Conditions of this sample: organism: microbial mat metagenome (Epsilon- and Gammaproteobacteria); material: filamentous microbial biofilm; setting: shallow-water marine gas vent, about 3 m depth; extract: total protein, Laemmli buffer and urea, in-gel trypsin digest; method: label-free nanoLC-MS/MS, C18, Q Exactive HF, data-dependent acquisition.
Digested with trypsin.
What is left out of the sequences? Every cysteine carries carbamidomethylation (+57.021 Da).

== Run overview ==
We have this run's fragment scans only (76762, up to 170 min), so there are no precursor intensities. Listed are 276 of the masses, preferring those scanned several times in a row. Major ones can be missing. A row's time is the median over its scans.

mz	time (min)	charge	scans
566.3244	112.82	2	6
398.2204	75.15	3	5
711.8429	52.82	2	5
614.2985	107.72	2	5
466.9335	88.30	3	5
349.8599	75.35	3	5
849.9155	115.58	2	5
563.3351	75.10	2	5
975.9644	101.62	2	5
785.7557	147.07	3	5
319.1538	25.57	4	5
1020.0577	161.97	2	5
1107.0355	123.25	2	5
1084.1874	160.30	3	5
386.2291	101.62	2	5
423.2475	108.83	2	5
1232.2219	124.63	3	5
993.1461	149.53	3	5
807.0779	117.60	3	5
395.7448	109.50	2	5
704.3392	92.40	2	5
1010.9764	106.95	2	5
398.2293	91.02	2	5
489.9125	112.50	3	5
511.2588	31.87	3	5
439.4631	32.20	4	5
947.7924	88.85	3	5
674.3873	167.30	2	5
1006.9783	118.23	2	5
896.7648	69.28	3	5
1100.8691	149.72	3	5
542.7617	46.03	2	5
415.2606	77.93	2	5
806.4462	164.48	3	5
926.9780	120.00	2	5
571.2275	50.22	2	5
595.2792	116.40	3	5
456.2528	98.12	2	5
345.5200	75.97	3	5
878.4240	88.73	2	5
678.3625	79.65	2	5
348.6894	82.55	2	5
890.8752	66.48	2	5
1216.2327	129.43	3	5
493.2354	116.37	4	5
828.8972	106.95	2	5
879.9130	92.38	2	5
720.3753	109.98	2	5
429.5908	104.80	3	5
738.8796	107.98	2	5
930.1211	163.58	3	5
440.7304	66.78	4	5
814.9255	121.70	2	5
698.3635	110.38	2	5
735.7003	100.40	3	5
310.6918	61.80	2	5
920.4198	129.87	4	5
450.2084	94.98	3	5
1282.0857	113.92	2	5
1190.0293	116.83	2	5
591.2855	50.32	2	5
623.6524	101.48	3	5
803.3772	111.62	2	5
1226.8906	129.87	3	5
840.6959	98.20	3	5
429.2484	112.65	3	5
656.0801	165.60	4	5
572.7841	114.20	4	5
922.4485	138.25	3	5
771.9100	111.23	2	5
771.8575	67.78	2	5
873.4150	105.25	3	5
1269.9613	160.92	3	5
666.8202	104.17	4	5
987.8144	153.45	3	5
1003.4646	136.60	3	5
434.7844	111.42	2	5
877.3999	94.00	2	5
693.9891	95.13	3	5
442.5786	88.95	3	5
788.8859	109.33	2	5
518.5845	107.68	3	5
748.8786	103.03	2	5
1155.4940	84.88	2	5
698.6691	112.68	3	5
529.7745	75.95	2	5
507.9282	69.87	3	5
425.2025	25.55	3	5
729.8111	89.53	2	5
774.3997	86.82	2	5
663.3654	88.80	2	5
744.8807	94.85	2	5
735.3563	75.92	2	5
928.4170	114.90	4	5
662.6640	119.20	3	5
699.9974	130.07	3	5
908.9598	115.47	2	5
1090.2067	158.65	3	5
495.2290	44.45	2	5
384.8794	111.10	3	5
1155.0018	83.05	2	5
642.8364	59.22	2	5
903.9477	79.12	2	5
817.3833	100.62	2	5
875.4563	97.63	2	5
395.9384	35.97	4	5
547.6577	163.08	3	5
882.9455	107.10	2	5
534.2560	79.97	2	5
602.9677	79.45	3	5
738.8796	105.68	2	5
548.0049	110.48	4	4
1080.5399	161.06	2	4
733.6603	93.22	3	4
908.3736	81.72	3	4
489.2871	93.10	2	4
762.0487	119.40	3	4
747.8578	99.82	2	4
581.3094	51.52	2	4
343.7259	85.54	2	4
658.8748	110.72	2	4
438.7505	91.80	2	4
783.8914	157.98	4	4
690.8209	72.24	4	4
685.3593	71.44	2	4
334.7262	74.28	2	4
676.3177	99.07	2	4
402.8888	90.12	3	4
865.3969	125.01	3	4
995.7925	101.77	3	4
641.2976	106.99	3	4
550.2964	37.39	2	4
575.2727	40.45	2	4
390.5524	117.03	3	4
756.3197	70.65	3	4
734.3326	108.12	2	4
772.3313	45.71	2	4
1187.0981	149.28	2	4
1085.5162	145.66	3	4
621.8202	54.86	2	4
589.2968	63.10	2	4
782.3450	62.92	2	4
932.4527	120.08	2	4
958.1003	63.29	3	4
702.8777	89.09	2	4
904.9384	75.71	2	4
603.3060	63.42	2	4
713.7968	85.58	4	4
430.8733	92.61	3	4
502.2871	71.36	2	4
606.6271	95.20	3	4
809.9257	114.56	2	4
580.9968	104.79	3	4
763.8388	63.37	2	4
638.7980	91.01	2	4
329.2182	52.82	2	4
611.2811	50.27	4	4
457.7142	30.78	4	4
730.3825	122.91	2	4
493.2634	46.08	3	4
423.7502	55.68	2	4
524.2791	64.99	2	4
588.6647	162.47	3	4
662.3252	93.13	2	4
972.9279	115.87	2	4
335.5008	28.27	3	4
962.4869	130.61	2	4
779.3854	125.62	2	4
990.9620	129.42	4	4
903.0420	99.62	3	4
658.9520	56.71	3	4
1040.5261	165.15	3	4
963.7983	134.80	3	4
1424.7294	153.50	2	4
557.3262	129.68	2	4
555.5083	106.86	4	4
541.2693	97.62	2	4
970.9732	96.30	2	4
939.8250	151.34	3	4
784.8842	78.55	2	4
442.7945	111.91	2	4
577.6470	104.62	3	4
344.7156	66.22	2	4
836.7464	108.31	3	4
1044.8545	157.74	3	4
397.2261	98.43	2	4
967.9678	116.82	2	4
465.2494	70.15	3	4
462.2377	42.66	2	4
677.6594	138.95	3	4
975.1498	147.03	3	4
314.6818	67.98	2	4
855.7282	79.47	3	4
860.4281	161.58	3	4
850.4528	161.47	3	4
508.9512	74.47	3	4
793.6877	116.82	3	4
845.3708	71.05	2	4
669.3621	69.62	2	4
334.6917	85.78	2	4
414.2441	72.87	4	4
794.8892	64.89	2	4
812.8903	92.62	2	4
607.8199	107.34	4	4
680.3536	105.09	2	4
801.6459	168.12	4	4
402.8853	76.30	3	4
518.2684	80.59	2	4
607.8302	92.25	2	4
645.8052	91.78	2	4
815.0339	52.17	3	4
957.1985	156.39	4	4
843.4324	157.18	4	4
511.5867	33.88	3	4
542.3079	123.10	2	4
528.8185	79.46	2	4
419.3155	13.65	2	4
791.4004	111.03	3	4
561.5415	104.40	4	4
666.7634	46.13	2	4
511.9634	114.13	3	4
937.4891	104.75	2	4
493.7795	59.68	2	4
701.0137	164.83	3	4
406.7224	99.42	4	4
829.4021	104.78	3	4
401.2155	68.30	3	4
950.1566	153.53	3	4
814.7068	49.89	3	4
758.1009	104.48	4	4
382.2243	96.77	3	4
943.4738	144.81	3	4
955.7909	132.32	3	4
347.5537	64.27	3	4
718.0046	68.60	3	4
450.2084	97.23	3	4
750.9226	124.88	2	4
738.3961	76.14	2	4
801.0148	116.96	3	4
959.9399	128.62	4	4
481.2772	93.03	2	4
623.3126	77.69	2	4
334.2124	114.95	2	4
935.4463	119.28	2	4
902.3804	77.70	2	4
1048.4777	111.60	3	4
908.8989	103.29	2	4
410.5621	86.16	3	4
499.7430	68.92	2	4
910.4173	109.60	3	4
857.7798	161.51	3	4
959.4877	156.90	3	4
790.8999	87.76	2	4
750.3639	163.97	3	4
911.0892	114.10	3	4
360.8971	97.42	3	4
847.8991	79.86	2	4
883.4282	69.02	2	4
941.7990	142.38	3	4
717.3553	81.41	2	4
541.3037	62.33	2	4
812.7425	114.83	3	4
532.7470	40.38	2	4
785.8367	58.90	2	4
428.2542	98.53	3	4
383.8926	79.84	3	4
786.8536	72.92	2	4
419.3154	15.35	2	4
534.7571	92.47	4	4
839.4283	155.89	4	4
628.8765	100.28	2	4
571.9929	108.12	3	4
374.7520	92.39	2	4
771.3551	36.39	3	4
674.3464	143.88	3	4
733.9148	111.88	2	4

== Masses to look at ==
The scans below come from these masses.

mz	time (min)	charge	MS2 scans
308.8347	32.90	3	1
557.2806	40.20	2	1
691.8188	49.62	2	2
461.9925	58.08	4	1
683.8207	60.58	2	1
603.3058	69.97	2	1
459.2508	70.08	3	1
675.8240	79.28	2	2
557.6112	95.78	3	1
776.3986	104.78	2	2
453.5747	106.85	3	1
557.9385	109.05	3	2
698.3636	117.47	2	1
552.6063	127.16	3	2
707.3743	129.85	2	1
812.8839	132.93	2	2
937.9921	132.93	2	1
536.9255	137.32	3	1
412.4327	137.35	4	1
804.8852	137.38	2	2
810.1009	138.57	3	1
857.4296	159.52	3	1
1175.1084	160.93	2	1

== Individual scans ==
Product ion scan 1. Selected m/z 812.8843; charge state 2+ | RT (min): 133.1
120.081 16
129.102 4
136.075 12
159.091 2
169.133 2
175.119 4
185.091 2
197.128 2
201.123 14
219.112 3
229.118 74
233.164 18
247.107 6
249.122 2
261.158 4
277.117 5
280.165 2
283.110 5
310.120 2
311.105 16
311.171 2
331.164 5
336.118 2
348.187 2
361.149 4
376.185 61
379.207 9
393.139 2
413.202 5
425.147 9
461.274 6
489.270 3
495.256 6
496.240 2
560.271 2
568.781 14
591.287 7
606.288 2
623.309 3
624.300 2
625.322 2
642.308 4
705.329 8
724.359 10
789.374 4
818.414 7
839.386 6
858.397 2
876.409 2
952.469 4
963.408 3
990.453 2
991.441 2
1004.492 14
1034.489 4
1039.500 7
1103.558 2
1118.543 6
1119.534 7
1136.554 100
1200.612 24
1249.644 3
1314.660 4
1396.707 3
Likeliest peptide: M[Oxidation]YNPVWINPDGFR (0.99)
What each peak is:
120.081 16 imm. F
129.102 4 ?
136.075 12 imm. Y
159.091 2 imm. W
169.133 2 ?
175.119 4 y1
185.091 2 ?
197.128 2 ?
201.123 14 ?
219.112 3 ?
229.118 74 ?
233.164 18 ?
247.107 6 b2-CH4SO
249.122 2 ?
261.158 4 ?
277.117 5 ?
280.165 2 ?
283.110 5 a2
310.120 2 ?
311.105 16 b2
311.171 2 int(NPV)
331.164 5 ?
336.118 2 ?
348.187 2 ?
361.149 4 b3-CH4SO
376.185 61 ?
379.207 9 y3
393.139 2 ?
413.202 5 ?
425.147 9 b3
461.274 6 ?
489.270 3 ?
495.256 6 ?
496.240 2 ?
560.271 2 ?
568.781 14 ?
591.287 7 y5
606.288 2 ?
623.309 3 ?
624.300 2 ?
625.322 2 ?
642.308 4 ?
705.329 8 y6
724.359 10 ?
789.374 4 ?
818.414 7 y7
839.386 6 ?
858.397 2 ?
876.409 2 ?
952.469 4 ?
963.408 3 ?
990.453 2 ?
991.441 2 ?
1004.492 14 y8
1034.489 4 ?
1039.500 7 ?
1103.558 2 y9
1118.543 6 ?
1119.534 7 ?
1136.554 100 ?
1200.612 24 y10
1249.644 3 ?
1314.660 4 y11
1396.707 3 ?

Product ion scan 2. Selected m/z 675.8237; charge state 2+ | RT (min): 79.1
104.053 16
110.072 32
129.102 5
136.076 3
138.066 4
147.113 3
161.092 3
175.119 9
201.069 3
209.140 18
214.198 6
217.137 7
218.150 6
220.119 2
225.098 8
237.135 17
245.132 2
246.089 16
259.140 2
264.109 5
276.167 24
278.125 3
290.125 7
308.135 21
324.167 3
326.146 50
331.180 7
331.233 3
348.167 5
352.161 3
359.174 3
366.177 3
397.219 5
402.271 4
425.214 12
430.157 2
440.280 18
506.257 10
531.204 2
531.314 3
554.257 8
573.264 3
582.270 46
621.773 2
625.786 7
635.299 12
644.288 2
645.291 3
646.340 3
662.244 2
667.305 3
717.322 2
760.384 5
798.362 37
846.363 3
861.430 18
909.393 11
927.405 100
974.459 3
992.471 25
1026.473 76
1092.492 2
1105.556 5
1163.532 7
Likeliest peptide: GGMIMTNDEAIAK (0.99)
What each peak is:
104.053 16 imm. M
110.072 32 ?
129.102 5 y1-H2O
136.076 3 ?
138.066 4 ?
147.113 3 y1
161.092 3 ?
175.119 9 ?
201.069 3 ?
209.140 18 ?
214.198 6 ?
217.137 7 ?
218.150 6 y2
220.119 2 ?
225.098 8 ?
237.135 17 ?
245.132 2 ?
246.089 16 b3
259.140 2 ?
264.109 5 ?
276.167 24 ?
278.125 3 ?
290.125 7 ?
308.135 21 ?
324.167 3 ?
326.146 50 ?
331.180 7 a4
331.233 3 y3
348.167 5 ?
352.161 3 ?
359.174 3 b4
366.177 3 ?
397.219 5 ?
402.271 4 y4
425.214 12 ?
430.157 2 ?
440.280 18 ?
506.257 10 ?
531.204 2 ?
531.314 3 y5
554.257 8 ?
573.264 3 ?
582.270 46 ?
621.773 2 ?
625.786 7 ?
635.299 12 ?
644.288 2 ?
645.291 3 ?
646.340 3 y6
662.244 2 ?
667.305 3 precursor-NH3++
717.322 2 ?
760.384 5 y7
798.362 37 ?
846.363 3 ?
861.430 18 y8
909.393 11 ?
927.405 100 ?
974.459 3 y9-H2O
992.471 25 y9
1026.473 76 ?
1092.492 2 ?
1105.556 5 y10
1163.532 7 ?

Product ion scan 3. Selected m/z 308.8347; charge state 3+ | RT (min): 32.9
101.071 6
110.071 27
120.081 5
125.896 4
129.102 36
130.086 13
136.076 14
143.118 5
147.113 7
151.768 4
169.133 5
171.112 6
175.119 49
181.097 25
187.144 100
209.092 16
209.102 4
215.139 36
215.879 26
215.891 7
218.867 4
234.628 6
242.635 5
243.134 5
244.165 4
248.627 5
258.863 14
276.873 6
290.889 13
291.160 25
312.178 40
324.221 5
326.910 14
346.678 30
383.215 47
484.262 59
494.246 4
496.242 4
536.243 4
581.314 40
Likeliest peptide: TLEPTAHR (0.99)
What each peak is:
101.071 6 ?
110.071 27 imm. H
120.081 5 ?
125.896 4 ?
129.102 36 ?
130.086 13 ?
136.076 14 ?
143.118 5 ?
147.113 7 ?
151.768 4 ?
169.133 5 ?
171.112 6 ?
175.119 49 y1
181.097 25 ?
187.144 100 a2
209.092 16 ?
209.102 4 int(AH)
215.139 36 b2
215.879 26 ?
215.891 7 ?
218.867 4 ?
234.628 6 ?
242.635 5 y4++
243.134 5 int(LE)
244.165 4 ?
248.627 5 ?
258.863 14 ?
276.873 6 ?
290.889 13 ?
291.160 25 y5++
312.178 40 y2
324.221 5 ?
326.910 14 ?
346.678 30 y6-H2O++
383.215 47 y3
484.262 59 y4
494.246 4 ?
496.242 4 ?
536.243 4 ?
581.314 40 y5

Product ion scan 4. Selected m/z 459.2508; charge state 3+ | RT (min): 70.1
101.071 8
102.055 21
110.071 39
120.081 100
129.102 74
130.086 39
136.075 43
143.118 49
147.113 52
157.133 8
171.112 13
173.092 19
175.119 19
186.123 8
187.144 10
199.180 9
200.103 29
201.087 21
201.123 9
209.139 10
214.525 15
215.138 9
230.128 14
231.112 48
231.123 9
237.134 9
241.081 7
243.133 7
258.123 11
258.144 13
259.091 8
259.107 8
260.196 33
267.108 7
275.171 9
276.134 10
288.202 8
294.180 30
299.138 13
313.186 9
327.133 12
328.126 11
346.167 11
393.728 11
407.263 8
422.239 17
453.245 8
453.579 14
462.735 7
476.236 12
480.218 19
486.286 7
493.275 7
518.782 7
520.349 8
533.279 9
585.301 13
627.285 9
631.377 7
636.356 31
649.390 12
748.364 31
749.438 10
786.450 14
Likeliest peptide: QFEGKHELLFK (0.99)
What each peak is:
101.071 8 a1
102.055 21 imm. E
110.071 39 imm. H
120.081 100 imm. F
129.102 74 y1-H2O
130.086 39 y1-NH3
136.075 43 ?
143.118 49 ?
147.113 52 y1
157.133 8 ?
171.112 13 ?
173.092 19 ?
175.119 19 ?
186.123 8 ?
187.144 10 ?
199.180 9 ?
200.103 29 ?
201.087 21 ?
201.123 9 ?
209.139 10 ?
214.525 15 ?
215.138 9 ?
230.128 14 ?
231.112 48 ?
231.123 9 ?
237.134 9 ?
241.081 7 ?
243.133 7 ?
258.123 11 b2-H2O
258.144 13 ?
259.091 8 ?
259.107 8 b2-NH3
260.196 33 ?
267.108 7 ?
275.171 9 ?
276.134 10 b2
288.202 8 ?
294.180 30 y2
299.138 13 ?
313.186 9 ?
327.133 12 ?
328.126 11 ?
346.167 11 ?
393.728 11 y6++
407.263 8 y3
422.239 17 ?
453.245 8 precursor-H2O+++
453.579 14 ?
462.735 7 ?
476.236 12 b8-H2O++
480.218 19 ?
486.286 7 y8++
493.275 7 int(HELL)
518.782 7 ?
520.349 8 y4
533.279 9 ?
585.301 13 ?
627.285 9 ?
631.377 7 y5-H2O
636.356 31 ?
649.390 12 y5
748.364 31 ?
749.438 10 ?
786.450 14 y6

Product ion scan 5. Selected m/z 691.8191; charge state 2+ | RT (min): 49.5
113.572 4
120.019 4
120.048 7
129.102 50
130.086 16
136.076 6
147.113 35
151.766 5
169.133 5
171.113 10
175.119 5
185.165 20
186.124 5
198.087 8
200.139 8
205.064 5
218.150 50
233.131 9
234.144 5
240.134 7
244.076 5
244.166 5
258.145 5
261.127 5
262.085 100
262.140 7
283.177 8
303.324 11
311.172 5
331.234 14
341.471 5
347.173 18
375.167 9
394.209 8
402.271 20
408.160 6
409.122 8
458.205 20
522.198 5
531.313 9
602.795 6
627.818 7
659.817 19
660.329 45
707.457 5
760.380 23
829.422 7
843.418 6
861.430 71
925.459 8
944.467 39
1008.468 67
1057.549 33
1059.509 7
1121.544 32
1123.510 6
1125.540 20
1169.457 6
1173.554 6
Relative to scan 2, the neutral mass is about 31.99 Da heavier. Shared peaks include scan 2's y1, y2, y3, y4, y5, y7 and y8.
Likeliest peptide: GGM[Oxidation]IM[Oxidation]TNDEAIAK (0.99)
What each peak is:
113.572 4 ?
120.019 4 ?
120.048 7 ?
129.102 50 y1-H2O
130.086 16 y1-NH3
136.076 6 ?
147.113 35 y1
151.766 5 ?
169.133 5 ?
171.113 10 ?
175.119 5 ?
185.165 20 ?
186.124 5 ?
198.087 8 b3-CH4SO
200.139 8 y2-H2O
205.064 5 int(GM[Oxidation])
218.150 50 y2
233.131 9 int(M[Oxidation]I-CO)
234.144 5 ?
240.134 7 ?
244.076 5 b3-H2O
244.166 5 ?
258.145 5 ?
261.127 5 int(M[Oxidation]I)
262.085 100 b3
262.140 7 ?
283.177 8 ?
303.324 11 ?
311.172 5 b4-CH4SO
331.234 14 y3
341.471 5 ?
347.173 18 a4
375.167 9 b4
394.209 8 ?
402.271 20 y4
408.160 6 int(M[Oxidation]IM[Oxidation])
409.122 8 ?
458.205 20 b5-CH4SO
522.198 5 ?
531.313 9 y5
602.795 6 ?
627.818 7 ?
659.817 19 precursor-CH4SO++
660.329 45 ?
707.457 5 ?
760.380 23 y7
829.422 7 ?
843.418 6 y8-H2O
861.430 71 y8
925.459 8 ?
944.467 39 y9-CH4SO
1008.468 67 y9
1057.549 33 y10-CH4SO
1059.509 7 ?
1121.544 32 y10
1123.510 6 ?
1125.540 20 ?
1169.457 6 ?
1173.554 6 ?

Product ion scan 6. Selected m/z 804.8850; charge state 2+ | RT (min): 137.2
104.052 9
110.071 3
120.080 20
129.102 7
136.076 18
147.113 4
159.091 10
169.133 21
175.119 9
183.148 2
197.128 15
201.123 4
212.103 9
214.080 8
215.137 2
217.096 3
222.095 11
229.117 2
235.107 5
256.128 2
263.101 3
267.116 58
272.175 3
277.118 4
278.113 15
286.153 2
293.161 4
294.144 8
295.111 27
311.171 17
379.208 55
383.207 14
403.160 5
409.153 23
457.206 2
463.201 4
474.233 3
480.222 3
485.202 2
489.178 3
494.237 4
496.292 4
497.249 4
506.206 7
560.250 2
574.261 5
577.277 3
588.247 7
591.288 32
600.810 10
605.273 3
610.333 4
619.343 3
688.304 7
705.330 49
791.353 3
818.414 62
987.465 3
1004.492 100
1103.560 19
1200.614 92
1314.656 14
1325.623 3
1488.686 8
Relative to scan 1, the neutral mass is about 16.00 Da lighter. Recurring here: scan 1's y3, y5, y6, y7, y8, y9, y10 and y11. Moved by the same mass: that scan's b2 to 295.11, b3 to 409.15.
Likeliest peptide: MYNPVWINPDGFR (0.99)
What each peak is:
104.052 9 imm. M
110.071 3 ?
120.080 20 imm. F
129.102 7 ?
136.076 18 imm. Y
147.113 4 ?
159.091 10 imm. W
169.133 21 int(PV-CO)
175.119 9 y1
183.148 2 ?
197.128 15 int(PV)
201.123 4 ?
212.103 9 int(NP)
214.080 8 ?
215.137 2 ?
217.096 3 ?
222.095 11 ?
229.117 2 ?
235.107 5 ?
256.128 2 ?
263.101 3 ?
267.116 58 a2
272.175 3 ?
277.118 4 ?
278.113 15 int(YN)
286.153 2 int(VW)
293.161 4 ?
294.144 8 ?
295.111 27 b2
311.171 17 int(NPV)
379.208 55 y3
383.207 14 int(PVW)
403.160 5 ?
409.153 23 b3
457.206 2 ?
463.201 4 ?
474.233 3 int(YNPV)
480.222 3 ?
485.202 2 ?
489.178 3 b4-NH3
494.237 4 y4
496.292 4 int(PVWI)
497.249 4 int(NPVW)
506.206 7 b4
560.250 2 ?
574.261 5 y5-NH3
577.277 3 a5
588.247 7 b5-NH3
591.288 32 y5
600.810 10 y10++
605.273 3 b5
610.333 4 int(PVWIN)
619.343 3 ?
688.304 7 y6-NH3
705.330 49 y6
791.353 3 b6
818.414 62 y7
987.465 3 y8-NH3
1004.492 100 y8
1103.560 19 y9
1200.614 92 y10
1314.656 14 y11
1325.623 3 ?
1488.686 8 ?

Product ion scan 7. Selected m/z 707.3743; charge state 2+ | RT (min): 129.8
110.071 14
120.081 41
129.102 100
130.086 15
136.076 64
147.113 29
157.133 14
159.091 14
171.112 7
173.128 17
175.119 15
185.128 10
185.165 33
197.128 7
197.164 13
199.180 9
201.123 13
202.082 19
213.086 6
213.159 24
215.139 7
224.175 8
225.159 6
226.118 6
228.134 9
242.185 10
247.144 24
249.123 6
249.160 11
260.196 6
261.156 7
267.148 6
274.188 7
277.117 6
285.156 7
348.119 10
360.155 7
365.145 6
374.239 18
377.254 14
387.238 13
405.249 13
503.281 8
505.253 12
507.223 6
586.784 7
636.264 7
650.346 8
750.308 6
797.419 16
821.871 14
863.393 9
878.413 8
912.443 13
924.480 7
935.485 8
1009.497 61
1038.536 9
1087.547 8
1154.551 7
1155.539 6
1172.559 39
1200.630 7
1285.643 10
Likeliest peptide: KIYPDFFENLK (0.99)
What each peak is:
110.071 14 ?
120.081 41 imm. F
129.102 100 y1-H2O
130.086 15 y1-NH3
136.076 64 imm. Y
147.113 29 y1
157.133 14 ?
159.091 14 ?
171.112 7 ?
173.128 17 ?
175.119 15 ?
185.128 10 ?
185.165 33 ?
197.128 7 ?
197.164 13 ?
199.180 9 ?
201.123 13 ?
202.082 19 ?
213.086 6 int(PD)
213.159 24 ?
215.139 7 ?
224.175 8 b2-H2O
225.159 6 b2-NH3
226.118 6 ?
228.134 9 int(NL)
242.185 10 b2
247.144 24 ?
249.123 6 int(FE-CO)
249.160 11 ?
260.196 6 y2
261.156 7 ?
267.148 6 ?
274.188 7 ?
277.117 6 int(FE)
285.156 7 ?
348.119 10 ?
360.155 7 int(PDF)
365.145 6 ?
374.239 18 y3
377.254 14 a3
387.238 13 b3-H2O
405.249 13 b3
503.281 8 y4
505.253 12 y8++
507.223 6 int(PDFF)
586.784 7 y9++
636.264 7 int(PDFFE)
650.346 8 y5
750.308 6 int(PDFFEN)
797.419 16 y6
821.871 14 ?
863.393 9 ?
878.413 8 ?
912.443 13 y7
924.480 7 ?
935.485 8 ?
1009.497 61 y8
1038.536 9 ?
1087.547 8 ?
1154.551 7 b9
1155.539 6 y9-NH3
1172.559 39 y9
1200.630 7 ?
1285.643 10 y10

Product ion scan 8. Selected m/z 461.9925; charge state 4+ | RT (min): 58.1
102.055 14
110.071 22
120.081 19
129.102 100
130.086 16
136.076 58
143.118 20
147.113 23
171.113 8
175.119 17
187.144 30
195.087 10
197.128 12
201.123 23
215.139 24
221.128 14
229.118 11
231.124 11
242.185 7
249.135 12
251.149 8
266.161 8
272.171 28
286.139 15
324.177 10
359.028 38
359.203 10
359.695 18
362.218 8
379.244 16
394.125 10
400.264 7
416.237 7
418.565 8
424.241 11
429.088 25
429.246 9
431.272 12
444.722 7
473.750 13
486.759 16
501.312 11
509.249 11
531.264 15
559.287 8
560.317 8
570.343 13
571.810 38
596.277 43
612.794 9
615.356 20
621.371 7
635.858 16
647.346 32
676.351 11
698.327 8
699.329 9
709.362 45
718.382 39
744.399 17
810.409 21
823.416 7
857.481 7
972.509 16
Likeliest peptide: KHVLE[Methyl]YDDIASEQRK (0.35); K[Methyl]HVLEYDDIASEQRK (0.30)
What each peak is, taking the likeliest candidate:
102.055 14 imm. E
110.071 22 imm. H
120.081 19 ?
129.102 100 y1-H2O
130.086 16 y1-NH3
136.076 58 imm. Y
143.118 20 ?
147.113 23 y1
171.113 8 ?
175.119 17 ?
187.144 30 ?
195.087 10 ?
197.128 12 ?
201.123 23 ?
215.139 24 ?
221.128 14 ?
229.118 11 ?
231.124 11 ?
242.185 7 ?
249.135 12 b2-NH3
251.149 8 ?
266.161 8 b2
272.171 28 ?
286.139 15 ?
324.177 10 y5++
359.028 38 ?
359.203 10 ?
359.695 18 y6++
362.218 8 ?
379.244 16 ?
394.125 10 int(YDD)
400.264 7 ?
416.237 7 y7++
418.565 8 ?
424.241 11 ?
429.088 25 ?
429.246 9 ?
431.272 12 y3
444.722 7 ?
473.750 13 y8++
486.759 16 ?
501.312 11 ?
509.249 11 ?
531.264 15 y9++
559.287 8 ?
560.317 8 y4
570.343 13 ?
571.810 38 ?
596.277 43 ?
612.794 9 y10++
615.356 20 ?
621.371 7 b5
635.858 16 ?
647.346 32 y5
676.351 11 ?
698.327 8 ?
699.329 9 b12-NH3++
709.362 45 ?
718.382 39 y6
744.399 17 ?
810.409 21 ?
823.416 7 ?
857.481 7 ?
972.509 16 ?

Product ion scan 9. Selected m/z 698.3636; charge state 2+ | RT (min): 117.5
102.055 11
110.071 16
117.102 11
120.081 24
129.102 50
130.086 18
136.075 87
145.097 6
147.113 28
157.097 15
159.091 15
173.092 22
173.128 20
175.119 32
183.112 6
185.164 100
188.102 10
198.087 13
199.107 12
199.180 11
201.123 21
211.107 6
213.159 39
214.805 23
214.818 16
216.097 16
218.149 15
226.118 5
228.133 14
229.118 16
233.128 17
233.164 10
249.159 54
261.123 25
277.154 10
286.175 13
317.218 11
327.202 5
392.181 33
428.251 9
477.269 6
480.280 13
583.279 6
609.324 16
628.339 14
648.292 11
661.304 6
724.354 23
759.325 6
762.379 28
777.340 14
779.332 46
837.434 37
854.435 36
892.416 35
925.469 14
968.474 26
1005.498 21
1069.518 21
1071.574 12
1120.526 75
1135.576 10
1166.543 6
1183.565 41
Likeliest peptide: IINSMIDEYVAK (0.95)
What each peak is:
102.055 11 imm. E
110.071 16 ?
117.102 11 ?
120.081 24 ?
129.102 50 y1-H2O
130.086 18 y1-NH3
136.075 87 imm. Y
145.097 6 ?
147.113 28 y1
157.097 15 ?
159.091 15 ?
173.092 22 ?
173.128 20 ?
175.119 32 ?
183.112 6 ?
185.164 100 ?
188.102 10 ?
198.087 13 ?
199.107 12 ?
199.180 11 a2
201.123 21 y2-NH3
211.107 6 ?
213.159 39 ?
214.805 23 ?
214.818 16 ?
216.097 16 ?
218.149 15 y2
226.118 5 ?
228.133 14 ?
229.118 16 ?
233.128 17 ?
233.164 10 ?
249.159 54 ?
261.123 25 ?
277.154 10 ?
286.175 13 ?
317.218 11 y3
327.202 5 ?
392.181 33 int(EYV)
428.251 9 b4
477.269 6 ?
480.280 13 y4
583.279 6 ?
609.324 16 y5
628.339 14 ?
648.292 11 ?
661.304 6 ?
724.354 23 y6
759.325 6 ?
762.379 28 ?
777.340 14 ?
779.332 46 ?
837.434 37 y7
854.435 36 ?
892.416 35 ?
925.469 14 ?
968.474 26 y8
1005.498 21 ?
1069.518 21 ?
1071.574 12 ?
1120.526 75 ?
1135.576 10 ?
1166.543 6 ?
1183.565 41 ?

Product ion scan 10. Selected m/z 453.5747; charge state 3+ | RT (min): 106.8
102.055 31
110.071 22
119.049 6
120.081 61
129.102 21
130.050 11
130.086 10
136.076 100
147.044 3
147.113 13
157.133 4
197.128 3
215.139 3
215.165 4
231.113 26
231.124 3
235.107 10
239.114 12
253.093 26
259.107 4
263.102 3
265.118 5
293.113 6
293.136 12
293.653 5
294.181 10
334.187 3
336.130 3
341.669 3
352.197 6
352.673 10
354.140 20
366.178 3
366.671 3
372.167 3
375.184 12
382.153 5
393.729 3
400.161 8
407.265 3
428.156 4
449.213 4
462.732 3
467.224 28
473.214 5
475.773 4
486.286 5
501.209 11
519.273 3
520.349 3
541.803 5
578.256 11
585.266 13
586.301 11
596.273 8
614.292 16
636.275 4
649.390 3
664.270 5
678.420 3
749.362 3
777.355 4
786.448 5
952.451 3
Compared with scan 4, this peptide measures about 17.03 Da lighter. Recurring here: that scan's y1, y2, y3, y4, y5, y6, y6++ and y8++. Moved by the same mass: scan 4's b2 to 259.11.
Likeliest peptide: [Gln->pyro-Glu]-QFEGKHELLFK (0.99)
What each peak is:
102.055 31 imm. E
110.071 22 imm. H
119.049 6 ?
120.081 61 imm. F
129.102 21 y1-H2O
130.050 11 ?
130.086 10 y1-NH3
136.076 100 ?
147.044 3 ?
147.113 13 y1
157.133 4 ?
197.128 3 ?
215.139 3 ?
215.165 4 ?
231.113 26 a2
231.124 3 ?
235.107 10 ?
239.114 12 ?
253.093 26 ?
259.107 4 b2
263.102 3 ?
265.118 5 ?
293.113 6 ?
293.136 12 ?
293.653 5 ?
294.181 10 y2
334.187 3 ?
336.130 3 ?
341.669 3 ?
352.197 6 ?
352.673 10 ?
354.140 20 ?
366.178 3 ?
366.671 3 ?
372.167 3 ?
375.184 12 ?
382.153 5 ?
393.729 3 y6++
400.161 8 ?
407.265 3 y3
428.156 4 ?
449.213 4 ?
462.732 3 ?
467.224 28 ?
473.214 5 ?
475.773 4 ?
486.286 5 y8++
501.209 11 ?
519.273 3 ?
520.349 3 y4
541.803 5 y9-H2O++
578.256 11 ?
585.266 13 ?
586.301 11 ?
596.273 8 ?
614.292 16 ?
636.275 4 ?
649.390 3 y5
664.270 5 ?
678.420 3 ?
749.362 3 ?
777.355 4 ?
786.448 5 y6
952.451 3 b8

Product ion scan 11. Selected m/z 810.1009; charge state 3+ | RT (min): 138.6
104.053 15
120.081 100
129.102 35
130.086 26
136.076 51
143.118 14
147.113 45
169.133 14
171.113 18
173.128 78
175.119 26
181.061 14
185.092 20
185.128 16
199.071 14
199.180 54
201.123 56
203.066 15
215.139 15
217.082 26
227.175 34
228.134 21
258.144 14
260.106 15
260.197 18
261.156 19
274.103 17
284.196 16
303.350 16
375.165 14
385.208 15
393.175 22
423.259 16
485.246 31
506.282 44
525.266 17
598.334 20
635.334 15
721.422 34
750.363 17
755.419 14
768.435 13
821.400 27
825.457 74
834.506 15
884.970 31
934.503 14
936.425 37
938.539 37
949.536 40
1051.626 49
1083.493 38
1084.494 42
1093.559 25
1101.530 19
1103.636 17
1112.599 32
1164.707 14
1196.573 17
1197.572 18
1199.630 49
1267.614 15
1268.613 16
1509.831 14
Likeliest peptide: SLTTSAVMQSGNSILLGGIISHNK (0.99)
What each peak is:
104.053 15 imm. M
120.081 100 ?
129.102 35 y1-H2O
130.086 26 y1-NH3
136.076 51 ?
143.118 14 ?
147.113 45 y1
169.133 14 ?
171.113 18 ?
173.128 78 a2
175.119 26 ?
181.061 14 ?
185.092 20 ?
185.128 16 ?
199.071 14 ?
199.180 54 ?
201.123 56 b2
203.066 15 ?
215.139 15 ?
217.082 26 ?
227.175 34 ?
228.134 21 int(LGG)
258.144 14 int(SAV)
260.106 15 ?
260.197 18 ?
261.156 19 y2
274.103 17 ?
284.196 16 int(LLG)
303.350 16 ?
375.165 14 ?
385.208 15 b4-H2O
393.175 22 ?
423.259 16 ?
485.246 31 y4
506.282 44 ?
525.266 17 ?
598.334 20 y5
635.334 15 ?
721.422 34 ?
750.363 17 ?
755.419 14 y15++
768.435 13 y7
821.400 27 ?
825.457 74 y8
834.506 15 ?
884.970 31 y17++
934.503 14 y18++
936.425 37 ?
938.539 37 y9
949.536 40 ?
1051.626 49 y10
1083.493 38 ?
1084.494 42 ?
1093.559 25 ?
1101.530 19 ?
1103.636 17 ?
1112.599 32 ?
1164.707 14 y11
1196.573 17 ?
1197.572 18 ?
1199.630 49 ?
1267.614 15 ?
1268.613 16 ?
1509.831 14 y15

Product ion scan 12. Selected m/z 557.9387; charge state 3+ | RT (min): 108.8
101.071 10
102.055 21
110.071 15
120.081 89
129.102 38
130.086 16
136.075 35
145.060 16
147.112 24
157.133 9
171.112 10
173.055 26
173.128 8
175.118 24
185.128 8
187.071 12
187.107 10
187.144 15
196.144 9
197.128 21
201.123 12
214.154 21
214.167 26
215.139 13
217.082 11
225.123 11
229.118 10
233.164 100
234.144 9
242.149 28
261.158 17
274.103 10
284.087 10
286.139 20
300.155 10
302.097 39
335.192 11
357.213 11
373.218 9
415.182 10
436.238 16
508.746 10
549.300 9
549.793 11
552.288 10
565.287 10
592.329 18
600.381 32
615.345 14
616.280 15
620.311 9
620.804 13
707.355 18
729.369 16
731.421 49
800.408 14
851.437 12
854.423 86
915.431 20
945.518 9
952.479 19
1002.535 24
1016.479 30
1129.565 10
Likeliest peptide: N[Deamidated]GELQITDALM[Oxidation]NHAK (0.95)
What each peak is:
101.071 10 imm. Q
102.055 21 imm. E
110.071 15 imm. H
120.081 89 ?
129.102 38 y1-H2O
130.086 16 y1-NH3
136.075 35 ?
145.060 16 a2
147.112 24 y1
157.133 9 ?
171.112 10 ?
173.055 26 b2
173.128 8 ?
175.118 24 ?
185.128 8 ?
187.071 12 ?
187.107 10 ?
187.144 15 ?
196.144 9 ?
197.128 21 ?
201.123 12 y2-NH3
214.154 21 ?
214.167 26 ?
215.139 13 ?
217.082 11 ?
225.123 11 ?
229.118 10 ?
233.164 100 ?
234.144 9 ?
242.149 28 ?
261.158 17 ?
274.103 10 a3
284.087 10 b3-H2O
286.139 20 ?
300.155 10 int(GEL)
302.097 39 b3
335.192 11 ?
357.213 11 ?
373.218 9 ?
415.182 10 b4
436.238 16 ?
508.746 10 y9++
549.300 9 ?
549.793 11 ?
552.288 10 y5-CH4SO
565.287 10 y10++
592.329 18 ?
600.381 32 ?
615.345 14 ?
616.280 15 y5
620.311 9 y11-H2O++
620.804 13 y11-NH3++
707.355 18 ?
729.369 16 y6
731.421 49 ?
800.408 14 y7
851.437 12 y8-CH4SO
854.423 86 ?
915.431 20 y8
945.518 9 ?
952.479 19 y9-CH4SO
1002.535 24 ?
1016.479 30 y9
1129.565 10 y10

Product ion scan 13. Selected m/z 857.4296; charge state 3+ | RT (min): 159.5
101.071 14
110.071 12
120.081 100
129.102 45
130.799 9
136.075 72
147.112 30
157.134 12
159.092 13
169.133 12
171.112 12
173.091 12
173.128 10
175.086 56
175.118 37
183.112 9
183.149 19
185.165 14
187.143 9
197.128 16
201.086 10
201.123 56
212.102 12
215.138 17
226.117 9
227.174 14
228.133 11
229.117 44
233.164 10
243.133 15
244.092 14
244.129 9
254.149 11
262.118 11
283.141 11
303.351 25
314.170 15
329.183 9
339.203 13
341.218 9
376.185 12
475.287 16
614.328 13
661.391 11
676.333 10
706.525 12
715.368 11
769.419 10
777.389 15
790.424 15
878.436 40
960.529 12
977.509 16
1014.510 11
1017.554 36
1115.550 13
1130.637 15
Likeliest peptide: no confident match

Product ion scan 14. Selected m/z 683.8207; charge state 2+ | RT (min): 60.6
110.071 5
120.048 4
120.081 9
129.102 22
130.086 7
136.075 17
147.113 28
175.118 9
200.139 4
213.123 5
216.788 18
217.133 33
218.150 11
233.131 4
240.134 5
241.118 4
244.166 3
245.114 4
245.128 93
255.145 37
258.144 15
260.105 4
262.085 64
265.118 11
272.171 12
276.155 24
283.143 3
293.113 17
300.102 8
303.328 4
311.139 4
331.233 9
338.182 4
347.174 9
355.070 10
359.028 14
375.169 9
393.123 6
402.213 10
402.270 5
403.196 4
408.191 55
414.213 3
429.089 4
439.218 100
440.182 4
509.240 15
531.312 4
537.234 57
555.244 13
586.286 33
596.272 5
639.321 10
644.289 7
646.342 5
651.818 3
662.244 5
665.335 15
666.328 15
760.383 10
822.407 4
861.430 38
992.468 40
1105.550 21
Against scan 5, the neutral mass is about 16.00 Da lighter. The peaks in common include scan 5's b4, y1, y2, y3, y4, y5, y7 and y8. Moved by the same mass: that scan's y9 to 992.47, y10 to 1105.55.
Likeliest peptide: GGM[Oxidation]IMTNDEAIAK (0.99)
What each peak is:
110.071 5 ?
120.048 4 ?
120.081 9 ?
129.102 22 y1-H2O
130.086 7 y1-NH3
136.075 17 ?
147.113 28 y1
175.118 9 ?
200.139 4 y2-H2O
213.123 5 ?
216.788 18 ?
217.133 33 ?
218.150 11 y2
233.131 4 ?
240.134 5 ?
241.118 4 ?
244.166 3 ?
245.114 4 ?
245.128 93 ?
255.145 37 ?
258.144 15 ?
260.105 4 ?
262.085 64 b3
265.118 11 ?
272.171 12 ?
276.155 24 ?
283.143 3 ?
293.113 17 ?
300.102 8 ?
303.328 4 ?
311.139 4 ?
331.233 9 y3
338.182 4 ?
347.174 9 a4
355.070 10 ?
359.028 14 ?
375.169 9 b4
393.123 6 ?
402.213 10 ?
402.270 5 y4
403.196 4 ?
408.191 55 ?
414.213 3 ?
429.089 4 ?
439.218 100 ?
440.182 4 ?
509.240 15 ?
531.312 4 y5
537.234 57 ?
555.244 13 ?
586.286 33 ?
596.272 5 ?
639.321 10 ?
644.289 7 ?
646.342 5 y6
651.818 3 precursor-CH4SO++
662.244 5 ?
665.335 15 ?
666.328 15 ?
760.383 10 y7
822.407 4 ?
861.430 38 y8
992.468 40 y9
1105.550 21 y10

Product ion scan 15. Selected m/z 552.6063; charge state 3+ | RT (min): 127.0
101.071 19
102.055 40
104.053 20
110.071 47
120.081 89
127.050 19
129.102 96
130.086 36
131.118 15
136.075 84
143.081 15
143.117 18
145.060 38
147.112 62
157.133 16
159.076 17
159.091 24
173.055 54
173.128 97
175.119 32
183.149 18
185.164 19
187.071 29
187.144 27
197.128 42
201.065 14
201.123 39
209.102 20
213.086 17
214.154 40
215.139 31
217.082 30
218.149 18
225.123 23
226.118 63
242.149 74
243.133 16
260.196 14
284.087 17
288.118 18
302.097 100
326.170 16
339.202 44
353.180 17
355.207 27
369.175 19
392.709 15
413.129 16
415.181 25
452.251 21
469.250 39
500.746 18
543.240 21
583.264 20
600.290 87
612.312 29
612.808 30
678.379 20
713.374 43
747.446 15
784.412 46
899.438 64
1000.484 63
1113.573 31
Against scan 12, the neutral mass is about 16.00 Da lighter. The peaks in common include that scan's b2, b3, b4 and y1. Shifted by that mass: scan 12's y5 to 600.29, y6 to 713.37, y7 to 784.41, y8 to 899.44, y9 to 1000.48.
Likeliest peptide: N[Deamidated]GELQITDALMNHAK (0.98)
What each peak is:
101.071 19 imm. Q
102.055 40 imm. E
104.053 20 imm. M
110.071 47 imm. H
120.081 89 ?
127.050 19 ?
129.102 96 y1-H2O
130.086 36 y1-NH3
131.118 15 ?
136.075 84 ?
143.081 15 ?
143.117 18 ?
145.060 38 a2
147.112 62 y1
157.133 16 ?
159.076 17 int(GE-CO)
159.091 24 ?
173.055 54 b2
173.128 97 ?
175.119 32 ?
183.149 18 ?
185.164 19 ?
187.071 29 int(GE)
187.144 27 int(IT-CO)
197.128 42 int(IT-H2O)
201.065 14 ?
201.123 39 y2-NH3
209.102 20 int(HA)
213.086 17 ?
214.154 40 int(LQ-CO)
215.139 31 int(IT)
217.082 30 int(TD)
218.149 18 y2
225.123 23 int(EL-H2O)
226.118 63 ?
242.149 74 int(LQ)
243.133 16 int(EL)
260.196 14 ?
284.087 17 b3-H2O
288.118 18 int(TDA)
302.097 100 b3
326.170 16 ?
339.202 44 ?
353.180 17 ?
355.207 27 y3
369.175 19 ?
392.709 15 y7++
413.129 16 ?
415.181 25 b4
452.251 21 ?
469.250 39 y4
500.746 18 y9++
543.240 21 b5
583.264 20 y5-NH3
600.290 87 y5
612.312 29 y11-H2O++
612.808 30 y11-NH3++
678.379 20 ?
713.374 43 y6
747.446 15 ?
784.412 46 y7
899.438 64 y8
1000.484 63 y9
1113.573 31 y10

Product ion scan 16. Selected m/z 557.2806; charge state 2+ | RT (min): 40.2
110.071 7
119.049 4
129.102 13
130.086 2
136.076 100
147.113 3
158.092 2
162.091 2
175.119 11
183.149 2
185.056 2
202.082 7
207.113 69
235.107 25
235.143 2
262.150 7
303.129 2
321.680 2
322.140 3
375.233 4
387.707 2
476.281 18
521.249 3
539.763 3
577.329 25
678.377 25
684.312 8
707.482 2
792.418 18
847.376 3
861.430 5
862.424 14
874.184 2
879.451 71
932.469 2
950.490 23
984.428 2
Likeliest peptide: YASNTTTISR (0.99)
What each peak is:
110.071 7 ?
119.049 4 ?
129.102 13 ?
130.086 2 ?
136.076 100 imm. Y
147.113 3 ?
158.092 2 y1-NH3
162.091 2 ?
175.119 11 y1
183.149 2 ?
185.056 2 ?
202.082 7 int(SN)
207.113 69 a2
235.107 25 b2
235.143 2 ?
262.150 7 y2
303.129 2 int(SNT)
321.680 2 ?
322.140 3 b3
375.233 4 y3
387.707 2 y7-H2O++
476.281 18 y4
521.249 3 ?
539.763 3 ?
577.329 25 y5
678.377 25 y6
684.312 8 ?
707.482 2 ?
792.418 18 y7
847.376 3 ?
861.430 5 ?
862.424 14 y8-NH3
874.184 2 ?
879.451 71 y8
932.469 2 y9-H2O
950.490 23 y9
984.428 2 ?

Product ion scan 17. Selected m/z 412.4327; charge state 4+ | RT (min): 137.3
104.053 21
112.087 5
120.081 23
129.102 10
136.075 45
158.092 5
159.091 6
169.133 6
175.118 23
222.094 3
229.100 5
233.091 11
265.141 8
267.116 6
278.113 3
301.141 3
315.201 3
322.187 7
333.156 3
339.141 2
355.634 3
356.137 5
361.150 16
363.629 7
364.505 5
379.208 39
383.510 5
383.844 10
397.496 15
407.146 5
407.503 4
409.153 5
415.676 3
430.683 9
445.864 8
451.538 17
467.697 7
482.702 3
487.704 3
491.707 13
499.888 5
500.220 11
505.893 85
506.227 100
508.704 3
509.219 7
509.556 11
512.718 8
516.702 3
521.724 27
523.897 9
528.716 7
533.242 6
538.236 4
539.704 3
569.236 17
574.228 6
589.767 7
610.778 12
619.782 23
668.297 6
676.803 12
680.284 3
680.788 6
Compared with scan 6, the neutral mass is about 37.95 Da heavier. The peaks in common include scan 6's b3, y1 and y3. Moved by the same mass, divided by the ion's charge: scan 6's y10++ to 619.78.
Likeliest peptide: MYNPVWINPDGFR with a calcium ion in place of two protons (+37.947 Da); the site is not settled (0.90)
What each peak is:
104.053 21 imm. M
112.087 5 imm. R-NH3
120.081 23 imm. F
129.102 10 ?
136.075 45 imm. Y
158.092 5 y1-NH3
159.091 6 imm. W
169.133 6 ?
175.118 23 y1
222.094 3 ?
229.100 5 ?
233.091 11 ?
265.141 8 ?
267.116 6 a2
278.113 3 ?
301.141 3 ?
315.201 3 ?
322.187 7 y2
333.156 3 ?
339.141 2 ?
355.634 3 ?
356.137 5 ?
361.150 16 ?
363.629 7 y6-NH3++
364.505 5 ?
379.208 39 y3
383.510 5 ?
383.844 10 ?
397.496 15 ?
407.146 5 ?
407.503 4 ?
409.153 5 b3
415.676 3 ?
430.683 9 ?
445.864 8 ?
451.538 17 ?
467.697 7 ?
482.702 3 ?
487.704 3 ?
491.707 13 ?
499.888 5 ?
500.220 11 ?
505.893 85 ?
506.227 100 ?
508.704 3 ?
509.219 7 ?
509.556 11 ?
512.718 8 y8-H2O++
516.702 3 ?
521.724 27 y8++
523.897 9 ?
528.716 7 ?
533.242 6 ?
538.236 4 ?
539.704 3 ?
569.236 17 ?
574.228 6 ?
589.767 7 ?
610.778 12 y10-H2O++
619.782 23 y10++
668.297 6 y11-NH3++
676.803 12 y11++
680.284 3 ?
680.788 6 ?

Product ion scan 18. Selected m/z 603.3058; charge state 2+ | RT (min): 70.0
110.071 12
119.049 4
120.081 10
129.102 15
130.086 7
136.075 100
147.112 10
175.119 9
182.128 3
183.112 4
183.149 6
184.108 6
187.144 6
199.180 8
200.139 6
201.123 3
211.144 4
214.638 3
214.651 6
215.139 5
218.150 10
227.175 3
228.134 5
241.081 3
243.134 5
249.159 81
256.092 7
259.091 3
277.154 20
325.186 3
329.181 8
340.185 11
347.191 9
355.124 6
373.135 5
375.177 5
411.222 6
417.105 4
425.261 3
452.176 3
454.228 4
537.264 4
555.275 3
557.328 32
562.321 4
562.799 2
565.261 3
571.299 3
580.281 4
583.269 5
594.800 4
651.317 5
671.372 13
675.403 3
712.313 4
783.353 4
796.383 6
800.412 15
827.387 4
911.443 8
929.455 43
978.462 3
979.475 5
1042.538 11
Likeliest peptide: YLEENPLEAK (0.50); YLEENPIEAK (0.50)
What each peak is, taking the likeliest candidate:
110.071 12 ?
119.049 4 ?
120.081 10 ?
129.102 15 y1-H2O
130.086 7 y1-NH3
136.075 100 imm. Y
147.112 10 y1
175.119 9 ?
182.128 3 ?
183.112 4 ?
183.149 6 int(PL-CO)
184.108 6 ?
187.144 6 ?
199.180 8 ?
200.139 6 y2-H2O
201.123 3 y2-NH3
211.144 4 int(PL)
214.638 3 ?
214.651 6 ?
215.139 5 int(LE-CO)
218.150 10 y2
227.175 3 ?
228.134 5 ?
241.081 3 int(EE-H2O)
243.134 5 int(LE)
249.159 81 a2
256.092 7 ?
259.091 3 int(EE)
277.154 20 b2
325.186 3 int(NPL)
329.181 8 y3-H2O
340.185 11 int(PLE)
347.191 9 y3
355.124 6 int(EEN-H2O)
373.135 5 int(EEN)
375.177 5 ?
411.222 6 int(PLEA)
417.105 4 ?
425.261 3 ?
452.176 3 ?
454.228 4 int(ENPL)
537.264 4 ?
555.275 3 ?
557.328 32 y5
562.321 4 ?
562.799 2 ?
565.261 3 ?
571.299 3 ?
580.281 4 ?
583.269 5 ?
594.800 4 ?
651.317 5 ?
671.372 13 y6
675.403 3 ?
712.313 4 ?
783.353 4 ?
796.383 6 ?
800.412 15 y7
827.387 4 ?
911.443 8 y8-H2O
929.455 43 y8
978.462 3 ?
979.475 5 ?
1042.538 11 y9

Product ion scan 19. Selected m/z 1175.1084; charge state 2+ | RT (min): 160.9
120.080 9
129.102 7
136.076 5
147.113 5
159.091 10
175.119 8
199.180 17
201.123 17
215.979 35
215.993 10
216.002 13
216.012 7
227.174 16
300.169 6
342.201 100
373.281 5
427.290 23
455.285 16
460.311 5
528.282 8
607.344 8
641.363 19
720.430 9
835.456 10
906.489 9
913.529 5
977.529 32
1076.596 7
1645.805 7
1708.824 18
Likeliest peptide: IIDIWTDTNNSVAADLM[Oxidation]SLIK (0.99)
What each peak is:
120.080 9 ?
129.102 7 y1-H2O
136.076 5 ?
147.113 5 y1
159.091 10 imm. W
175.119 8 ?
199.180 17 a2
201.123 17 int(SL)
215.979 35 ?
215.993 10 ?
216.002 13 ?
216.012 7 ?
227.174 16 b2
300.169 6 int(IW)
342.201 100 b3
373.281 5 y3
427.290 23 a4
455.285 16 b4
460.311 5 y4
528.282 8 int(IDIW)
607.344 8 y5
641.363 19 b5
720.430 9 y6
835.456 10 y7
906.489 9 y8
913.529 5 y9-CH4SO
977.529 32 y9
1076.596 7 y10
1645.805 7 ?
1708.824 18 y16

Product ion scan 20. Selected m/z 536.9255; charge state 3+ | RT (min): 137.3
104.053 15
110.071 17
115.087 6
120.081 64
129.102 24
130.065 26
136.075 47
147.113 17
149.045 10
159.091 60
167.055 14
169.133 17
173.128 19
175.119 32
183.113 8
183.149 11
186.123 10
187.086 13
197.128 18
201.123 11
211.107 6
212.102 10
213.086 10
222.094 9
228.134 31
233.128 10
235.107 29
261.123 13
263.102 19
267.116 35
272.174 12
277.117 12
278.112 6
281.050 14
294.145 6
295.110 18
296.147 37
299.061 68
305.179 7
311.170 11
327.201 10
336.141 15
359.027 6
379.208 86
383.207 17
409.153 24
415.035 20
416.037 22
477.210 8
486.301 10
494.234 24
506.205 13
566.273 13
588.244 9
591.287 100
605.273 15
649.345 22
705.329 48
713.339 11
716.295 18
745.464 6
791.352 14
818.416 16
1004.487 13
Same neutral mass as scan 6, in a different charge state and at about the same time. Recurring here: that scan's b6, y1, y3, y4, y5, y6, y7 and y8.
Likeliest peptide: MYNPVWINPDGFR (0.99)
What each peak is:
104.053 15 imm. M
110.071 17 ?
115.087 6 ?
120.081 64 imm. F
129.102 24 ?
130.065 26 ?
136.075 47 imm. Y
147.113 17 ?
149.045 10 ?
159.091 60 imm. W
167.055 14 ?
169.133 17 int(PV-CO)
173.128 19 ?
175.119 32 y1
183.113 8 ?
183.149 11 ?
186.123 10 ?
187.086 13 ?
197.128 18 int(PV)
201.123 11 ?
211.107 6 ?
212.102 10 int(NP)
213.086 10 int(PD)
222.094 9 ?
228.134 31 int(IN)
233.128 10 ?
235.107 29 ?
261.123 13 ?
263.102 19 ?
267.116 35 a2
272.174 12 ?
277.117 12 ?
278.112 6 int(YN)
281.050 14 ?
294.145 6 ?
295.110 18 b2
296.147 37 y5++
299.061 68 ?
305.179 7 ?
311.170 11 int(NPV)
327.201 10 ?
336.141 15 ?
359.027 6 ?
379.208 86 y3
383.207 17 int(PVW)
409.153 24 b3
415.035 20 ?
416.037 22 ?
477.210 8 y4-NH3
486.301 10 ?
494.234 24 y4
506.205 13 b4
566.273 13 ?
588.244 9 b5-NH3
591.287 100 y5
605.273 15 b5
649.345 22 ?
705.329 48 y6
713.339 11 ?
716.295 18 ?
745.464 6 ?
791.352 14 b6
818.416 16 y7
1004.487 13 y8

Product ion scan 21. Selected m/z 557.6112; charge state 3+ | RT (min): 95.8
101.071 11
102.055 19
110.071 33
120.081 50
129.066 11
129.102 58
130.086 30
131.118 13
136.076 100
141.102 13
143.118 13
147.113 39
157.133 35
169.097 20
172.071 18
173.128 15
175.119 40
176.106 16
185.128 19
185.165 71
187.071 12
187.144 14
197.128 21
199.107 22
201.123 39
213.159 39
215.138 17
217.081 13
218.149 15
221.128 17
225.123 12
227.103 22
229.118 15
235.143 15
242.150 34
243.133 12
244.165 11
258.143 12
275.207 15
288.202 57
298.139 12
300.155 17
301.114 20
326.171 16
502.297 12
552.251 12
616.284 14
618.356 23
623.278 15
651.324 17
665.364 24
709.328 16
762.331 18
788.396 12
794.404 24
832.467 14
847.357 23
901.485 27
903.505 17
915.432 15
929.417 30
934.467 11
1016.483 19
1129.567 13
Against scan 12, the neutral mass is about 0.98 Da lighter. The peaks in common include scan 12's y1, y5, y8, y9 and y10. Moved by the same mass: that scan's b2 to 172.07, b3 to 301.11.
Likeliest peptide: NGELQITDALM[Oxidation]NHAK (0.99)
What each peak is:
101.071 11 imm. Q
102.055 19 imm. E
110.071 33 imm. H
120.081 50 ?
129.066 11 ?
129.102 58 y1-H2O
130.086 30 y1-NH3
131.118 13 ?
136.076 100 ?
141.102 13 ?
143.118 13 ?
147.113 39 y1
157.133 35 ?
169.097 20 ?
172.071 18 b2
173.128 15 ?
175.119 40 ?
176.106 16 ?
185.128 19 ?
185.165 71 ?
187.071 12 ?
187.144 14 ?
197.128 21 ?
199.107 22 ?
201.123 39 y2-NH3
213.159 39 ?
215.138 17 ?
217.081 13 ?
218.149 15 y2
221.128 17 ?
225.123 12 ?
227.103 22 ?
229.118 15 ?
235.143 15 ?
242.150 34 ?
243.133 12 ?
244.165 11 ?
258.143 12 ?
275.207 15 ?
288.202 57 ?
298.139 12 ?
300.155 17 ?
301.114 20 b3
326.171 16 ?
502.297 12 ?
552.251 12 ?
616.284 14 y5
618.356 23 ?
623.278 15 ?
651.324 17 ?
665.364 24 ?
709.328 16 ?
762.331 18 ?
788.396 12 ?
794.404 24 ?
832.467 14 ?
847.357 23 ?
901.485 27 ?
903.505 17 ?
915.432 15 y8
929.417 30 ?
934.467 11 ?
1016.483 19 y9
1129.567 13 y10

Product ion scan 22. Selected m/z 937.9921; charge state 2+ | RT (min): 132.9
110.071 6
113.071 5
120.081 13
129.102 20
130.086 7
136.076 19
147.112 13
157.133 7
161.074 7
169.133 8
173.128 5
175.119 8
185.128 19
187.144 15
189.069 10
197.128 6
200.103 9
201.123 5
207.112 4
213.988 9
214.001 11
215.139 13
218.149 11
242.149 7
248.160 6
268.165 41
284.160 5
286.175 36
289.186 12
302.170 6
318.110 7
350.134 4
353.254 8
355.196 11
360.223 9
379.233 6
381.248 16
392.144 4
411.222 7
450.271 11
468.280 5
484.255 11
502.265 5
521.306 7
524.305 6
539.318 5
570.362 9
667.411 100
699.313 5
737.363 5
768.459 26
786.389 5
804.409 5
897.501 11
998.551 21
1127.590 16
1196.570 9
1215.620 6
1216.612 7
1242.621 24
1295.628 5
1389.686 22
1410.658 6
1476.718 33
Likeliest peptide: ALTISFDETETPPLAAAK (0.99)
What each peak is:
110.071 6 ?
113.071 5 ?
120.081 13 imm. F
129.102 20 y1-H2O
130.086 7 y1-NH3
136.076 19 ?
147.112 13 y1
157.133 7 a2
161.074 7 ?
169.133 8 ?
173.128 5 ?
175.119 8 ?
185.128 19 b2
187.144 15 int(LT-CO)
189.069 10 ?
197.128 6 int(LT-H2O)
200.103 9 ?
201.123 5 y2-NH3
207.112 4 ?
213.988 9 ?
214.001 11 ?
215.139 13 int(LT)
218.149 11 y2
242.149 7 ?
248.160 6 ?
268.165 41 b3-H2O
284.160 5 int(TIS-H2O)
286.175 36 b3
289.186 12 y3
302.170 6 int(TIS)
318.110 7 ?
350.134 4 int(SFD)
353.254 8 ?
355.196 11 ?
360.223 9 y4
379.233 6 int(PPLA)
381.248 16 b4-H2O
392.144 4 int(FDE)
411.222 7 ?
450.271 11 int(PPLAA)
468.280 5 b5-H2O
484.255 11 ?
502.265 5 ?
521.306 7 int(PPLAAA)
524.305 6 ?
539.318 5 ?
570.362 9 y6
667.411 100 y7
699.313 5 ?
737.363 5 ?
768.459 26 y8
786.389 5 ?
804.409 5 ?
897.501 11 y9
998.551 21 y10
1127.590 16 y11
1196.570 9 ?
1215.620 6 ?
1216.612 7 ?
1242.621 24 y12
1295.628 5 ?
1389.686 22 y13
1410.658 6 ?
1476.718 33 y14

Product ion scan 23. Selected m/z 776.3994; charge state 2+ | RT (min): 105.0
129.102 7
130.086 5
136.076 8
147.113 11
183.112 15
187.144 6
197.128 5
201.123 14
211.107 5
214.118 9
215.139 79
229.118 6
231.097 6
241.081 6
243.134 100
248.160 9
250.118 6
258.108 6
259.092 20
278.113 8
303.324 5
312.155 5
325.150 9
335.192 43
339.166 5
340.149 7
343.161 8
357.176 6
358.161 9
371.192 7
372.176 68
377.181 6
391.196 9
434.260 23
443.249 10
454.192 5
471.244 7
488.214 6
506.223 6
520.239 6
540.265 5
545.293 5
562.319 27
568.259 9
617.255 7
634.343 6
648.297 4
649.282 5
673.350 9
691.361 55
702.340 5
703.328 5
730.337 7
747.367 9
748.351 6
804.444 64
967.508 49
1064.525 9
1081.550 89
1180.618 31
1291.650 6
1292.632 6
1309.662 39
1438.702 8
Likeliest peptide: IEEVNYIEQVSTK (0.90)
What each peak is:
129.102 7 y1-H2O
130.086 5 y1-NH3
136.076 8 imm. Y
147.113 11 y1
183.112 15 ?
187.144 6 ?
197.128 5 ?
201.123 14 int(EV-CO)
211.107 5 int(EV-H2O)
214.118 9 int(VN)
215.139 79 a2
229.118 6 int(EV)
231.097 6 int(EE-CO)
241.081 6 int(EE-H2O)
243.134 100 b2
248.160 9 y2
250.118 6 int(NY-CO)
258.108 6 int(EQ)
259.092 20 int(EE)
278.113 8 int(NY)
303.324 5 ?
312.155 5 ?
325.150 9 int(EVN-H2O)
335.192 43 y3
339.166 5 int(EQV-H2O)
340.149 7 int(EEV-H2O)
343.161 8 int(EVN)
357.176 6 int(EQV)
358.161 9 int(EEV)
371.192 7 int(IEQ)
372.176 68 b3
377.181 6 int(VNY)
391.196 9 int(NYI)
434.260 23 y4
443.249 10 a4
454.192 5 ?
471.244 7 b4
488.214 6 ?
506.223 6 int(EVNY)
520.239 6 int(NYIE)
540.265 5 ?
545.293 5 y5-NH3
562.319 27 y5
568.259 9 b5-NH3
617.255 7 ?
634.343 6 ?
648.297 4 ?
649.282 5 ?
673.350 9 y6-H2O
691.361 55 y6
702.340 5 ?
703.328 5 ?
730.337 7 b6-H2O
747.367 9 ?
748.351 6 b6
804.444 64 y7
967.508 49 y8
1064.525 9 y9-NH3
1081.550 89 y9
1180.618 31 y10
1291.650 6 y11-H2O
1292.632 6 y11-NH3
1309.662 39 y11
1438.702 8 y12

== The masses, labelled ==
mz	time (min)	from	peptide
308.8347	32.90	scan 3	TLEPTAHR
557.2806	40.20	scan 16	YASNTTTISR
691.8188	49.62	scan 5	GGM[Oxidation]IM[Oxidation]TNDEAIAK
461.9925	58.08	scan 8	KHVLE[Methyl]YDDIASEQRK (only a guess)
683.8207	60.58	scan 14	GGM[Oxidation]IMTNDEAIAK
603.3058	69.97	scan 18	YLEENPLEAK (I or L uncertain)
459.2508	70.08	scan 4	QFEGKHELLFK
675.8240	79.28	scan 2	GGMIMTNDEAIAK
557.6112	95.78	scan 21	NGELQITDALM[Oxidation]NHAK
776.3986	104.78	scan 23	IEEVNYIEQVSTK
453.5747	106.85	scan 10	[Gln->pyro-Glu]-QFEGKHELLFK
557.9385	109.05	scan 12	N[Deamidated]GELQITDALM[Oxidation]NHAK
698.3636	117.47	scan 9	IINSMIDEYVAK
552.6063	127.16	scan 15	N[Deamidated]GELQITDALMNHAK
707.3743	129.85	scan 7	KIYPDFFENLK
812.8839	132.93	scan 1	M[Oxidation]YNPVWINPDGFR
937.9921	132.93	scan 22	ALTISFDETETPPLAAAK
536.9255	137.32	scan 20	MYNPVWINPDGFR
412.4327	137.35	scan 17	MYNPVWINPDGFR + a calcium ion in place of two protons (+37.947 Da) (site open)
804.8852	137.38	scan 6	MYNPVWINPDGFR
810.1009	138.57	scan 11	SLTTSAVMQSGNSILLGGIISHNK
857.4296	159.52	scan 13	unassigned
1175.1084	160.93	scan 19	IIDIWTDTNNSVAADLM[Oxidation]SLIK